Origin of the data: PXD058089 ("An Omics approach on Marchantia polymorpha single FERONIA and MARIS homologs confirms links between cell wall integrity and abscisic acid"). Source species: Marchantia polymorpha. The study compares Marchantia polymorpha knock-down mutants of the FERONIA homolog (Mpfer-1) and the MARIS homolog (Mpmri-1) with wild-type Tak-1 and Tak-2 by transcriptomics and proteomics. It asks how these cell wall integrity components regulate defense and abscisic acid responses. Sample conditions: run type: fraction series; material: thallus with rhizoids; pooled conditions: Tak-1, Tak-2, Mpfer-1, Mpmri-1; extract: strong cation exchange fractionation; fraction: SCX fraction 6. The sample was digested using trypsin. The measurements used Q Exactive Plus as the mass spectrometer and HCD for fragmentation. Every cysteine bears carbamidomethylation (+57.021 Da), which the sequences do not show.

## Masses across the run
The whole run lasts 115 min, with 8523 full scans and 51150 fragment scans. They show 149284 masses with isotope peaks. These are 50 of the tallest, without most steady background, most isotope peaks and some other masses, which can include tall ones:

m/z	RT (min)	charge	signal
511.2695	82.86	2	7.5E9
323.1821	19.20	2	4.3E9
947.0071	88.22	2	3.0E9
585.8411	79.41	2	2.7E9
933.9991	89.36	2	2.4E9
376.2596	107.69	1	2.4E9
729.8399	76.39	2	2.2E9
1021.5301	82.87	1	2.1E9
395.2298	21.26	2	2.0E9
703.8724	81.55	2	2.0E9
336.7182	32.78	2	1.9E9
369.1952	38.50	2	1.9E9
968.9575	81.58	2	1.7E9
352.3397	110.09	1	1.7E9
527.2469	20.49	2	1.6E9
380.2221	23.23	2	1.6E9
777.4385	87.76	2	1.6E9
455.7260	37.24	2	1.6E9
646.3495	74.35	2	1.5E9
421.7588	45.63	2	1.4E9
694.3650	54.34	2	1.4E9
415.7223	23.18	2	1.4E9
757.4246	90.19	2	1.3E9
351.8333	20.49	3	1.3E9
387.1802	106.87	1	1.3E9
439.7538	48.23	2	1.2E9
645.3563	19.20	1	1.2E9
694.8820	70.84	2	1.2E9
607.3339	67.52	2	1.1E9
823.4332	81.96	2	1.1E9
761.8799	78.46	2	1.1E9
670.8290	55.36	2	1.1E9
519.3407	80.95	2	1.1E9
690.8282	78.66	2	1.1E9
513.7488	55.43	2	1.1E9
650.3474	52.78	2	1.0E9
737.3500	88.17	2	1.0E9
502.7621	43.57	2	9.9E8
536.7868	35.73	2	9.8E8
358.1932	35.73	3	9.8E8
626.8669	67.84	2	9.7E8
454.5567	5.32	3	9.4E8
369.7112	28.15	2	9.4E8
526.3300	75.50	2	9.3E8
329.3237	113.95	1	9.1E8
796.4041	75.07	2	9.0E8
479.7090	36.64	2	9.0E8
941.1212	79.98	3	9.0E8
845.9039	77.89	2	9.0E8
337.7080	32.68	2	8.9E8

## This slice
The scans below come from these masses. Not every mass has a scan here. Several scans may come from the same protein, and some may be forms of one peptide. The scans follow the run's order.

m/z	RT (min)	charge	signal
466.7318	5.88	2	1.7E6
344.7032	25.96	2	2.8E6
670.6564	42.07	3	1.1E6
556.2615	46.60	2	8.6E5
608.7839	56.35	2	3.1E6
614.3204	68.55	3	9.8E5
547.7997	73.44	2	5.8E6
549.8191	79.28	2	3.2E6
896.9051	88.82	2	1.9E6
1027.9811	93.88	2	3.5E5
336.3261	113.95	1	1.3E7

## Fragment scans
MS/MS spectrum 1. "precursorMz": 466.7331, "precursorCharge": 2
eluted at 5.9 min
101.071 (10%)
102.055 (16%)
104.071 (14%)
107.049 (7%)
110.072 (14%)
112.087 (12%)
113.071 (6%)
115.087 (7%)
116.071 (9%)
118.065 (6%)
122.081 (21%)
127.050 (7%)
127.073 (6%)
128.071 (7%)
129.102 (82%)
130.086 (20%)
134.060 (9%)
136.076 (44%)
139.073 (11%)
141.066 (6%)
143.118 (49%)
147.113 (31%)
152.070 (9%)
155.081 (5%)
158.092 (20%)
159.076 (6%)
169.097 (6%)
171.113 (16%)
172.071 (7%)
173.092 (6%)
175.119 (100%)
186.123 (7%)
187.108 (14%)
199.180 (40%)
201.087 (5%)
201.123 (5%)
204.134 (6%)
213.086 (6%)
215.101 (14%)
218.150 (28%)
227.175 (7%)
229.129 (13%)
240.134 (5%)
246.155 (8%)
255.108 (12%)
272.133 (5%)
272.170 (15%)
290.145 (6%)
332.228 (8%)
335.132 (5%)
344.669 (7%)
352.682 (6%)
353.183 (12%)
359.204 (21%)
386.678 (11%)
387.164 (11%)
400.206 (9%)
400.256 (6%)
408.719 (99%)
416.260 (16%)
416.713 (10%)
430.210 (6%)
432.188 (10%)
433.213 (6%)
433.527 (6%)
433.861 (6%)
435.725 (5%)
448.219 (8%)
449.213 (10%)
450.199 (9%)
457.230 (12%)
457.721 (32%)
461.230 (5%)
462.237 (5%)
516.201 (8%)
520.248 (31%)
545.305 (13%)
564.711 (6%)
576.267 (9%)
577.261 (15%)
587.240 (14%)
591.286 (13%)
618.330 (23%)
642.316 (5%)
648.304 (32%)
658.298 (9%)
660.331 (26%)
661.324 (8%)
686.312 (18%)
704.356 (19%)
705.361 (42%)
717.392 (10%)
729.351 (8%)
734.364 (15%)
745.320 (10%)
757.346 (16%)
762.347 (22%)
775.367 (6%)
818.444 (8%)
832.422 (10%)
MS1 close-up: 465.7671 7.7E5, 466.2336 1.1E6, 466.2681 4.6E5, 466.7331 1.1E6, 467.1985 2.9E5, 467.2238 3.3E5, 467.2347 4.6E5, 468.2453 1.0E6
Peptide call: GLNGASNSGR
ID confidence: strong
Fragment ions: 112.087 immonium R-NH3; 143.118 a(2); 158.092 y(1)-NH3; 171.113 b(2); 175.119 y(1); 433.213 y(4); 457.721 precursor-H2O^2; 520.248 y(5); 591.286 y(6); 648.304 y(7); 745.320 y(8)-NH3; 762.347 y(8)
Likely interfering peptide: DRDEAVAR, 2+, precursor 466.23. Ions: 246.155 y(2); 272.133 b(2); 387.164 b(3); 416.260 y(4); 516.201 b(4); 545.305 y(5); 587.240 b(5); 660.331 y(6); 686.312 b(6); 757.346 b(7)

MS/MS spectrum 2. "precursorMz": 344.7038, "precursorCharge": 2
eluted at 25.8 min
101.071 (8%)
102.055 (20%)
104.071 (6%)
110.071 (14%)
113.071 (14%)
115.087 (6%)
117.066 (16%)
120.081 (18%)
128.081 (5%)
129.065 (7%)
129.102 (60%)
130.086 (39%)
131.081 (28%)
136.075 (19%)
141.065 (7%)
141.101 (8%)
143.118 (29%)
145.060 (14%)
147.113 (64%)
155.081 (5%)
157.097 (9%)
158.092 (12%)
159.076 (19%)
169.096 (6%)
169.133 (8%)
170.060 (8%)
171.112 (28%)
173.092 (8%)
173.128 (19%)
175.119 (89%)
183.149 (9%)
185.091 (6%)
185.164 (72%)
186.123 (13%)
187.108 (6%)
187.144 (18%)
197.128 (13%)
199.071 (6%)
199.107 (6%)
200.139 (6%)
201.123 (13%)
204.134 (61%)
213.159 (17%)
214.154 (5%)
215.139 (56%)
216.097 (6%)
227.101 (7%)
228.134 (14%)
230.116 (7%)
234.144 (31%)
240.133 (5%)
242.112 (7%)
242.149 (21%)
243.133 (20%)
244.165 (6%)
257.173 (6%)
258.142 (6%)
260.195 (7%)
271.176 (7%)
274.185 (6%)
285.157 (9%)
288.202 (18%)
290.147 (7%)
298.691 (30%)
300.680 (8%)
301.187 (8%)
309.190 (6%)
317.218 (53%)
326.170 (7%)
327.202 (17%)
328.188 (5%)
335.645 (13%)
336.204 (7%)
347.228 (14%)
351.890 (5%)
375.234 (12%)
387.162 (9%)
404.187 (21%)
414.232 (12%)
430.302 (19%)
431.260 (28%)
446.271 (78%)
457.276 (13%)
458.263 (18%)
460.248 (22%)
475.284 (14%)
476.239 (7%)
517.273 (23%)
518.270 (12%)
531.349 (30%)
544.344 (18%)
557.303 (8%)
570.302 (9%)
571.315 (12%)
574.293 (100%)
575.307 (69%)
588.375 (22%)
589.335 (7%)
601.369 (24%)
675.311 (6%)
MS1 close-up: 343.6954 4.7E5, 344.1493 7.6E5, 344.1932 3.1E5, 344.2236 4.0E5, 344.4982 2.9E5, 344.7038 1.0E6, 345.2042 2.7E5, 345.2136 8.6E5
Peptide call: SGLNLGK
ID confidence: strong
Fragment ions: 117.066 a(2); 129.102 y(1)-H2O; 130.086 y(1)-NH3; 145.060 b(2); 147.113 y(1); 186.123 y(2)-H2O; 187.108 y(2)-NH3; 204.134 y(2); 240.133 b(3)-H2O; 258.142 b(3); 301.187 y(6)^2; 317.218 y(3); 414.232 y(4)-NH3; 431.260 y(4); 544.344 y(5); 601.369 y(6)

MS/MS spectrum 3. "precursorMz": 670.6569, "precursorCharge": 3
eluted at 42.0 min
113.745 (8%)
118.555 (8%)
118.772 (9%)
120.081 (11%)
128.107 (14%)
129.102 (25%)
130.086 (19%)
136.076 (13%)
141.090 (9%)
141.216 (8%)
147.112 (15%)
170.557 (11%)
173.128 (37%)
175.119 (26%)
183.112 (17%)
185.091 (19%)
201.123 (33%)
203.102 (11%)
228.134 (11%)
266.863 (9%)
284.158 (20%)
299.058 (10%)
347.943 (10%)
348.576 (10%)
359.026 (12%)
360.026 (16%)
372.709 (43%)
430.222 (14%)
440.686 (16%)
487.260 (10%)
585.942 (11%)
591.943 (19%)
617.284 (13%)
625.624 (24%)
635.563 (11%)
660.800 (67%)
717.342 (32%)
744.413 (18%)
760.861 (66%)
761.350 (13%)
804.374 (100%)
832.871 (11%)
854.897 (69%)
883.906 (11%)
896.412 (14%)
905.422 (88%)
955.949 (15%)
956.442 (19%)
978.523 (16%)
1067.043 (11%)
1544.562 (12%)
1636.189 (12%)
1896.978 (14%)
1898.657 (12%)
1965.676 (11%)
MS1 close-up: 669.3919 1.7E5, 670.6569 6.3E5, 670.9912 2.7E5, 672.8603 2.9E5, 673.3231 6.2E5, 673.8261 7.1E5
Peptide call: VTTTSSISCVDDTRPGSAR
ID confidence: very strong
Fragment ions: 173.128 a(2); 175.119 y(1); 183.112 b(2)-H2O; 185.091 int(TT-H2O); 201.123 b(2); 203.102 int(TT); 284.158 b(3)-H2O; 372.709 y(7)^2; 430.222 y(8)^2; 487.260 y(5); 617.284 y(11)^2; 660.800 y(12)^2; 717.342 y(13)^2; 744.413 y(7); 760.861 y(14)^2; 804.374 y(15)^2; 854.897 y(16)^2; 896.412 y(17)-H2O^2; 905.422 y(17)^2; 955.949 y(18)^2

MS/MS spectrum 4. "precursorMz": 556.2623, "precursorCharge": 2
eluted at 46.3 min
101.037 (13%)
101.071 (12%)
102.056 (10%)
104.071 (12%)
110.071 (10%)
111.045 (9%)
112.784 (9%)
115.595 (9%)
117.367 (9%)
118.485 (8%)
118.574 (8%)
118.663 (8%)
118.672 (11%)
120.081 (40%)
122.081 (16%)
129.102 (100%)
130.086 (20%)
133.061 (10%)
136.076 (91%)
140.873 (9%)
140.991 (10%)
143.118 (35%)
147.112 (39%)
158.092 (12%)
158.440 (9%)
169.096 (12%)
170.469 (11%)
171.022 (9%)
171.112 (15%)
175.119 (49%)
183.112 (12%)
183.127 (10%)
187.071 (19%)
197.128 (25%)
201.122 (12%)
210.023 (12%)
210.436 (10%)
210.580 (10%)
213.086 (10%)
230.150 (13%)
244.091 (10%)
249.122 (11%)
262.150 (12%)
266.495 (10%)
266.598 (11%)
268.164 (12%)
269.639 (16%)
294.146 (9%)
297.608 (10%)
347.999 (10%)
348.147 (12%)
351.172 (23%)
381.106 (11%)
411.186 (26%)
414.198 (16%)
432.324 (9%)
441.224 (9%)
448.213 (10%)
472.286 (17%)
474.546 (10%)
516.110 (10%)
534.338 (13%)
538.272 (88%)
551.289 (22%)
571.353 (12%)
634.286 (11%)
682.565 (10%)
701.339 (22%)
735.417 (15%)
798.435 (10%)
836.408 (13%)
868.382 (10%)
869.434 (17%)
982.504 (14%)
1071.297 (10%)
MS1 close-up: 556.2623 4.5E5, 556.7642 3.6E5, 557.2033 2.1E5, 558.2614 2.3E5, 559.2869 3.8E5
Peptide call: [-17.0265]-QLADYPHER
ID confidence: very weak
Fragment ions: 101.071 immonium Q; 102.056 immonium E; 110.071 immonium H; 136.076 immonium Y; 158.092 y(1)-NH3; 175.119 y(1); 197.128 a(2); 268.164 a(3); 269.639 y(4)^2; 351.172 y(5)^2; 411.186 b(4); 441.224 y(3); 538.272 y(4); 701.339 y(5)

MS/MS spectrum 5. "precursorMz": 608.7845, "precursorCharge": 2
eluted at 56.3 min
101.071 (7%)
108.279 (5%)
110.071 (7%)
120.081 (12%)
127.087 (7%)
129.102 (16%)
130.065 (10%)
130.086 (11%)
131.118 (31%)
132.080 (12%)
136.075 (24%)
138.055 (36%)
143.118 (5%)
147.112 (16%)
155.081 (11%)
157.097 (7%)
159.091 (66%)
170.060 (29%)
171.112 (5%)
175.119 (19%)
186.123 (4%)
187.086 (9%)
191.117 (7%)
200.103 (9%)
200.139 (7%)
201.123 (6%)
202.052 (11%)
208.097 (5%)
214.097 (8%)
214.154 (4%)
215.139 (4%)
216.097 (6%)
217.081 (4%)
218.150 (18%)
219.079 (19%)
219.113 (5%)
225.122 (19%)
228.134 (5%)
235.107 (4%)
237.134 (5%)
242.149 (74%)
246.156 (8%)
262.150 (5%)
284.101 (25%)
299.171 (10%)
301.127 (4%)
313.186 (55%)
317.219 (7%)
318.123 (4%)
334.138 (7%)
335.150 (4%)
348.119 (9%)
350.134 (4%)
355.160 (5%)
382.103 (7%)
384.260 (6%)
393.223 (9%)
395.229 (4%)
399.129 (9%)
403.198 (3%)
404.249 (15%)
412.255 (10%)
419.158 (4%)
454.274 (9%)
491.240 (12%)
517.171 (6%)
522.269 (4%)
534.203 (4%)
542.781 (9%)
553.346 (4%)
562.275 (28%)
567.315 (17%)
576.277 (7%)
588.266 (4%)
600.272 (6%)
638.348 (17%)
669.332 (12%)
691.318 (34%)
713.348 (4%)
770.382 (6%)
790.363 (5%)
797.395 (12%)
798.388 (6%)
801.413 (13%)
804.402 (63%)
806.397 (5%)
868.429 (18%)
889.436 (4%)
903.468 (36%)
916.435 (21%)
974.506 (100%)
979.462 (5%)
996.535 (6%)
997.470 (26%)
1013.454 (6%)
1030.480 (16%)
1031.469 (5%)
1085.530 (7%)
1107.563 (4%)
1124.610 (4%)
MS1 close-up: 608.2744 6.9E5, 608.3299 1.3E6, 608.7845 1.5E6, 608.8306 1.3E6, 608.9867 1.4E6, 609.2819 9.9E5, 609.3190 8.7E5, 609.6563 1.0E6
Peptide call: WNDYAYSVAK
ID confidence: very strong
Fragment ions: 129.102 y(1)-H2O; 130.086 y(1)-NH3; 136.075 immonium Y; 147.112 y(1); 159.091 immonium W; 200.139 y(2)-H2O; 201.123 y(2)-NH3; 218.150 y(2); 284.101 b(2)-NH3; 301.127 b(2); 317.219 y(3); 350.134 int(DYA); 399.129 b(3)-NH3; 404.249 y(4); 567.315 y(5); 600.272 precursor-NH3^2; 638.348 y(6); 801.413 y(7); 916.435 y(8); 1013.454 y(9)-NH3; 1030.480 y(9)
Likely interfering peptide: IQAVIEAGVCR, 2+, precursor 608.33. Ions: 175.119 y(1); 242.149 b(2); 313.186 b(3); 335.150 y(2); 412.255 b(4); 491.240 y(4); 562.275 y(5); 691.318 y(6); 804.402 y(7); 903.468 y(8); 974.506 y(9)

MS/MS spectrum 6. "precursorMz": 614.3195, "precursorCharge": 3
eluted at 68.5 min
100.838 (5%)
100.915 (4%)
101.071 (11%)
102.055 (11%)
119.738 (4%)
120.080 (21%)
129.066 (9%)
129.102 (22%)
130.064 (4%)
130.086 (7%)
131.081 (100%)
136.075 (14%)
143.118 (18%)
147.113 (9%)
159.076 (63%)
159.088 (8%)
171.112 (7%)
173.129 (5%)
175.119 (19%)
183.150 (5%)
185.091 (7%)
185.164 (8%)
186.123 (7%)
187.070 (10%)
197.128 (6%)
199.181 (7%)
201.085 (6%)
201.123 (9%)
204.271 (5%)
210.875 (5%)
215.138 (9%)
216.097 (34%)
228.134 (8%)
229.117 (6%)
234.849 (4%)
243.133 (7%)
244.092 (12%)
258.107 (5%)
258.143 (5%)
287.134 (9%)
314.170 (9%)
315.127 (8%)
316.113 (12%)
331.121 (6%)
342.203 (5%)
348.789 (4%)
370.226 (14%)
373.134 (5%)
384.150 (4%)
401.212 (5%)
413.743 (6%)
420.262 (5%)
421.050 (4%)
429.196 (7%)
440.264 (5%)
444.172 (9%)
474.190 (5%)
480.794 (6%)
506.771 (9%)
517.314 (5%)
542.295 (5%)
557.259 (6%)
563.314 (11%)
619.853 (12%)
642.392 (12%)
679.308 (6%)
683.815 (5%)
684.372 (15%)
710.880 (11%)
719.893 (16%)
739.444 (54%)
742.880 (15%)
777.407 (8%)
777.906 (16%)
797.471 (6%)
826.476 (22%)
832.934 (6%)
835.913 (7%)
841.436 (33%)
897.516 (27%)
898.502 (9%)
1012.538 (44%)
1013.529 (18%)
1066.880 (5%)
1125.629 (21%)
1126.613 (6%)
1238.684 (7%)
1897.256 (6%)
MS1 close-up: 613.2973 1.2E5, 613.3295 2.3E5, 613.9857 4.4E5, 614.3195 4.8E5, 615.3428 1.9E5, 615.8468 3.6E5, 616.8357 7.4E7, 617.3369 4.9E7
Peptide call: SAGADAELLDASPPLKER picked at isotope +1
ID confidence: very strong
Fragment ions: 101.071 int(AG-CO); 102.055 immonium E; 129.066 int(AG); 131.081 a(2); 159.076 b(2); 175.119 y(1); 185.091 int(SP); 187.070 int(AD); 201.085 int(AE); 201.123 int(LD-CO); 215.138 int(EL-CO); 216.097 b(3); 229.117 int(LD); 243.133 int(EL); 244.092 int(GAD); 258.107 int(ADA); 258.143 int(KE); 287.134 b(4); 314.170 int(AEL); 315.127 int(AGAD); 316.113 int(DAE); 342.203 int(LLD); 370.226 y(6)^2; 384.150 b(5)-H2O; 413.743 y(7)^2; 429.196 int(DAEL); 506.771 y(9)^2; 563.314 y(10)^2; 619.853 y(11)^2; 642.392 y(5); 684.372 y(12)^2; 710.880 y(13)-H2O^2; 719.893 y(13)^2; 739.444 y(6); 777.407 y(14)^2; 777.906 y(14)^2+i; 826.476 y(7); 832.934 y(16)-NH3^2; 841.436 y(16)^2; 897.516 y(8); 1012.538 y(9); 1125.629 y(10)

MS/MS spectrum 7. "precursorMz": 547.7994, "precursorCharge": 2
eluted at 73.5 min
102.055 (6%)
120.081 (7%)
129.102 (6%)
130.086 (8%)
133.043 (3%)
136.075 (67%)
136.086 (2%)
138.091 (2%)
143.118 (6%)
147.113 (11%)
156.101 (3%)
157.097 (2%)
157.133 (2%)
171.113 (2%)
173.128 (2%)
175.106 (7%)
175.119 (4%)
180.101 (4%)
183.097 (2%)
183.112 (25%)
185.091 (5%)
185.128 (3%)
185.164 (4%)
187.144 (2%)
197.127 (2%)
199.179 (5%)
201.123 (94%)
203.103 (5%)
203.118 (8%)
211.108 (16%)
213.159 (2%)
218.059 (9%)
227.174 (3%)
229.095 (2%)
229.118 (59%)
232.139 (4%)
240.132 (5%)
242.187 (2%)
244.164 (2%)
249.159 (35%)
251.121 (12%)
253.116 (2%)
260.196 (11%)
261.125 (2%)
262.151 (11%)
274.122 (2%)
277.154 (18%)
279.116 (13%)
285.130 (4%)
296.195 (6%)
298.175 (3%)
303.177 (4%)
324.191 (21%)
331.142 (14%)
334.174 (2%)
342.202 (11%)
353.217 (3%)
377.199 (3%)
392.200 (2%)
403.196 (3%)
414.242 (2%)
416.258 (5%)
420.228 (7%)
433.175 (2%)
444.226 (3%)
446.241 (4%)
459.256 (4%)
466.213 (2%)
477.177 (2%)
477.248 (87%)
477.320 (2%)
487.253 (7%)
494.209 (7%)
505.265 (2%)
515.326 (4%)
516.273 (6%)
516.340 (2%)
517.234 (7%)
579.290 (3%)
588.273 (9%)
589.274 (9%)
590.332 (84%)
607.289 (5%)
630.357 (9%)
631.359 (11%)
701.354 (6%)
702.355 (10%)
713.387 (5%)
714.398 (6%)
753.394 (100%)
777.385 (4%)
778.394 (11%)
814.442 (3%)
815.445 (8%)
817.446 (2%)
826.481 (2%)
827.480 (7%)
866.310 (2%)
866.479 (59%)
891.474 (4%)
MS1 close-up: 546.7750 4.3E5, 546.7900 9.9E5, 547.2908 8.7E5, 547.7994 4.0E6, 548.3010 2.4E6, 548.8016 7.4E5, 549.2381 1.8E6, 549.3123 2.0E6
Peptide call: EVIYIGCLK
ID confidence: very strong
Fragment ions: 102.055 a(1); 129.102 y(1)-H2O; 130.086 y(1)-NH3; 133.043 immonium C(cam); 136.075 immonium Y; 143.118 int(IG-CO); 147.113 y(1); 171.113 int(IG); 185.164 int(VI-CO); 201.123 a(2); 211.108 b(2)-H2O; 213.159 int(VI); 218.059 int(GC); 229.118 b(2); 242.187 y(2)-H2O; 249.159 int(IY-CO); 260.196 y(2); 274.122 int(CL); 277.154 int(IY); 324.191 b(3)-H2O; 331.142 int(IGC); 334.174 int(YIG); 342.202 b(3); 377.199 y(6)^2; 403.196 y(3)-NH3; 420.228 y(3); 444.226 int(IGCL); 477.248 y(4); 487.253 b(4)-H2O; 494.209 int(YIGC); 505.265 b(4); 590.332 y(5); 753.394 y(6); 866.479 y(7)

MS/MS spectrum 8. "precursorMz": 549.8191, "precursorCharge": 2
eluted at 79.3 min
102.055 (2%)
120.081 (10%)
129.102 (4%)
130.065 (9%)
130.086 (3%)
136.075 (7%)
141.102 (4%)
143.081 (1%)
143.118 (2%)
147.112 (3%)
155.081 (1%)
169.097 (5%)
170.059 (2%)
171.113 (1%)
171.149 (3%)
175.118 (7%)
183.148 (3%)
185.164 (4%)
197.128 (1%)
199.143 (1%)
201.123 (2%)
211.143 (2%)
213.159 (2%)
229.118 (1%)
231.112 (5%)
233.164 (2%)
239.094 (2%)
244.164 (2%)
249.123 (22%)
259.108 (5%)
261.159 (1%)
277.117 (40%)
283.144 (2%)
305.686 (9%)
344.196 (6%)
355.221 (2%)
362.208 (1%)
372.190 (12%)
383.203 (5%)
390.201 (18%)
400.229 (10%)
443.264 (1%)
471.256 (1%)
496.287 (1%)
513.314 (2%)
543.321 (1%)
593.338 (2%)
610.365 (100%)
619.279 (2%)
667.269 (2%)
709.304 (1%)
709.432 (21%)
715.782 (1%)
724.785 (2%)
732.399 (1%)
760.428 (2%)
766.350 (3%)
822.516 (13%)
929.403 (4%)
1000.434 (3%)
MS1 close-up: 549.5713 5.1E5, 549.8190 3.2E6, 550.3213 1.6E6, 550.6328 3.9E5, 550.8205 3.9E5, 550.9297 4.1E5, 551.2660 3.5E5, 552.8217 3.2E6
Peptide call: EFIVPLPQR
ID confidence: very strong
Fragment ions: 102.055 a(1); 120.081 immonium F; 175.118 y(1); 183.148 int(PL-CO); 185.164 int(IV-CO); 197.128 int(VP); 211.143 int(PL); 213.159 int(IV); 233.164 int(FI-CO); 249.123 a(2); 259.108 b(2)-H2O; 261.159 int(FI); 277.117 b(2); 305.686 y(5)^2; 355.221 y(6)^2; 362.208 a(3); 372.190 b(3)-H2O; 383.203 y(3)-NH3; 390.201 b(3); 400.229 y(3); 471.256 b(4)-H2O; 496.287 y(4)-NH3; 513.314 y(4); 593.338 y(5)-NH3; 610.365 y(5); 709.432 y(6); 822.516 y(7)

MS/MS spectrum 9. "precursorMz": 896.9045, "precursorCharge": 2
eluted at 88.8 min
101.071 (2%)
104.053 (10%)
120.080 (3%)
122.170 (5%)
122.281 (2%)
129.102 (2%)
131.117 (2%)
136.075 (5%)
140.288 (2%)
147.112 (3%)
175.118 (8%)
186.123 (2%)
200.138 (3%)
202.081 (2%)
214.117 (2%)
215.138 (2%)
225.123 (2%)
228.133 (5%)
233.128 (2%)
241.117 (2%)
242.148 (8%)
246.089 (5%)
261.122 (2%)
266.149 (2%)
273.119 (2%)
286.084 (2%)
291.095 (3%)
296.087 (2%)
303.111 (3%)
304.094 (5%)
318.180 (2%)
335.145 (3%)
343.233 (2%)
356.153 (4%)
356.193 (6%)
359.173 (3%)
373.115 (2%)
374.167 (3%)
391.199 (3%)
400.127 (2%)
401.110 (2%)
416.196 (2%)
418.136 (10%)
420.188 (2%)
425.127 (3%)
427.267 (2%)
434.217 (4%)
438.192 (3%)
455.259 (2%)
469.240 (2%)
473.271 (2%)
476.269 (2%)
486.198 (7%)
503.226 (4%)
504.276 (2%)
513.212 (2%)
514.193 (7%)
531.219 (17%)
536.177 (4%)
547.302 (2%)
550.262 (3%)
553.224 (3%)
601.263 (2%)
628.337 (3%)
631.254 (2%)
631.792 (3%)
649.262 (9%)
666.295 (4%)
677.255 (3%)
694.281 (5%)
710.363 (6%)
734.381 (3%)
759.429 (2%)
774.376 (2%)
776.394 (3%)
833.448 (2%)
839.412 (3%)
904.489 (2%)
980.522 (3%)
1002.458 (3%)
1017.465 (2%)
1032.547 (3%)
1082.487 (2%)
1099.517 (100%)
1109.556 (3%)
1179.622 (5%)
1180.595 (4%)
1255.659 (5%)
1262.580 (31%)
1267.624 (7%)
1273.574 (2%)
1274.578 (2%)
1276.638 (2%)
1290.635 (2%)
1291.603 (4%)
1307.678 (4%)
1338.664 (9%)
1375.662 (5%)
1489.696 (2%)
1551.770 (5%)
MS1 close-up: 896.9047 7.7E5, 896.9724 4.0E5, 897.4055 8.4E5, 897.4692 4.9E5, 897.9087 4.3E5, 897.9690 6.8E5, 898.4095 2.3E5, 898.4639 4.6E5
Peptide call: DGMNLYPYEYIVCR
ID confidence: very strong
Fragment ions: 104.053 immonium M; 136.075 immonium Y; 175.118 y(1); 200.138 int(NL-CO); 228.133 int(NL); 233.128 int(YP-CO); 246.089 int(MN); 261.122 int(YP); 286.084 b(3)-H2O; 303.111 int(GMN); 304.094 b(3); 335.145 y(2); 359.173 int(MNL); 400.127 b(4)-H2O; 401.110 b(4)-NH3; 416.196 int(GMNL); 418.136 b(4); 434.217 y(3); 503.226 a(5); 513.212 b(5)-H2O; 514.193 b(5)-NH3; 531.219 b(5); 547.302 y(4); 550.262 y(8)^2; 553.224 int(YPYE); 631.792 y(9)^2; 677.255 b(6)-NH3; 694.281 b(6); 710.363 y(5); 1002.458 y(7); 1082.487 y(8)-NH3; 1099.517 y(8); 1262.580 y(9); 1375.662 y(10); 1489.696 y(11)
Likely interfering peptide: NSATIQFQTLDVTLDK, 2+, precursor 897.47. Ions: 147.112 y(1); 202.081 b(2); 273.119 b(3); 374.167 b(4); 476.269 y(4); 904.489 y(8); 1032.547 y(9); 1179.622 y(10); 1307.678 y(11)

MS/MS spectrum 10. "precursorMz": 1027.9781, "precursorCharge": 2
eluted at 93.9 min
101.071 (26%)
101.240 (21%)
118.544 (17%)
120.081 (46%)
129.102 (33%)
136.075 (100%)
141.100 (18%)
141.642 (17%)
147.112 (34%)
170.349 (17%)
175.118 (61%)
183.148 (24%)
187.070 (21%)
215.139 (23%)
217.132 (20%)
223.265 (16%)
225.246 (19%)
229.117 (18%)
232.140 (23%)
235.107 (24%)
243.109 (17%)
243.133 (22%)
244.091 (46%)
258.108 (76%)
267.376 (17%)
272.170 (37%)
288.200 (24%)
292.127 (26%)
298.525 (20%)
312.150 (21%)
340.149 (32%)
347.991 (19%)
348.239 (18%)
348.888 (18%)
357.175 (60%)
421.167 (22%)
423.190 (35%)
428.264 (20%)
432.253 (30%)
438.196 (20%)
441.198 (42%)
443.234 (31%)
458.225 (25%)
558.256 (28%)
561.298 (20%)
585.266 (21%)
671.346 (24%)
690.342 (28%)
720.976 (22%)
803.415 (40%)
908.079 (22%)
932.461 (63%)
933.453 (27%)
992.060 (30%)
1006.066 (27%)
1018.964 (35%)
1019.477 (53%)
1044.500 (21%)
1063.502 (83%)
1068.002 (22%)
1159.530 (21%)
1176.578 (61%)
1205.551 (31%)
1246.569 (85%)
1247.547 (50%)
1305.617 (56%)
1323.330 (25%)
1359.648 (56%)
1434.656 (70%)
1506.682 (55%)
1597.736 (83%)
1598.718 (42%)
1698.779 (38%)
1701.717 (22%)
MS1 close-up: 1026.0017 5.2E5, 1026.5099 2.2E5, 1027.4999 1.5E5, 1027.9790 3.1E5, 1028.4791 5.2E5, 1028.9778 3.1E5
Peptide call: QDLTYEELMELEESIGR
ID confidence: strong
Fragment ions: 101.071 a(1); 136.075 immonium Y; 175.118 y(1); 215.139 int(LT); 229.117 int(DL); 232.140 y(2); 243.133 int(EL); 244.091 b(2); 340.149 b(3)-NH3; 357.175 b(3); 432.253 y(4); 441.198 b(4)-NH3; 458.225 b(4); 561.298 y(5); 690.342 y(6); 803.415 y(7); 932.461 y(8); 1018.964 precursor-H2O^2; 1019.477 precursor-NH3^2; 1063.502 y(9); 1176.578 y(10); 1305.617 y(11); 1434.656 y(12); 1597.736 y(13); 1698.779 y(14)

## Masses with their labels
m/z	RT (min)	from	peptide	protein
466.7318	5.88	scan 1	GLNGASNSGR	RING-type E3 ubiquitin transferase (A0A2R6XJB6)
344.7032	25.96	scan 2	SGLNLGK	RING-type E3 ubiquitin transferase (A0A2R6XJB6)
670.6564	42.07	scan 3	VTTTSSISCVDDTRPGSAR	RING-type E3 ubiquitin transferase (A0A2R6XJB6)
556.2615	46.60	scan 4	[-17.0265]-QLADYPHER (only a guess)	RING-type E3 ubiquitin transferase (A0A2R6XJB6), if the peptide is right
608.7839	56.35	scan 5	WNDYAYSVAK	L-ascorbate oxidase (A0AAF6BG05)
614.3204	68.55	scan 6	SAGADAELLDASPPLKER picked at isotope +1	RING-type E3 ubiquitin transferase (A0A2R6XJB6)
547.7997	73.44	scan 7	EVIYIGCLK	alpha,alpha-trehalose-phosphate synthase (UDP-forming) (A0A176WKJ3)
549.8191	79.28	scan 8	EFIVPLPQR	L-ascorbate oxidase (A0AAF6BG05)
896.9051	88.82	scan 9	DGMNLYPYEYIVCR	alpha,alpha-trehalose-phosphate synthase (UDP-forming) (A0A176WKJ3)
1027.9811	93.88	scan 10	QDLTYEELMELEESIGR	RING-type E3 ubiquitin transferase (A0A2R6XJB6)
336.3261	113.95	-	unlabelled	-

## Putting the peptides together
- Scans 1, 2, 3, 6 and 10: 5 peptides of RING-type E3 ubiquitin transferase (MARPO_0012s0113, A0A2R6XJB6). These scans cover residues 155-173, 246-252, 503-512, 600-617 and 910-926 of its 1010 residues. Scan 4 may belong here too.
- Scans 5 and 8: 2 peptides of L-ascorbate oxidase (Mp_5g07740, A0AAF6BG05). These scans cover residues 332-341 and 350-358 of its 569 residues.
- Scans 7 and 9: 2 peptides of alpha,alpha-trehalose-phosphate synthase (UDP-forming) (AXG93_2852s1030, A0A176WKJ3). These scans cover residues 99-107 and 437-450 of its 886 residues.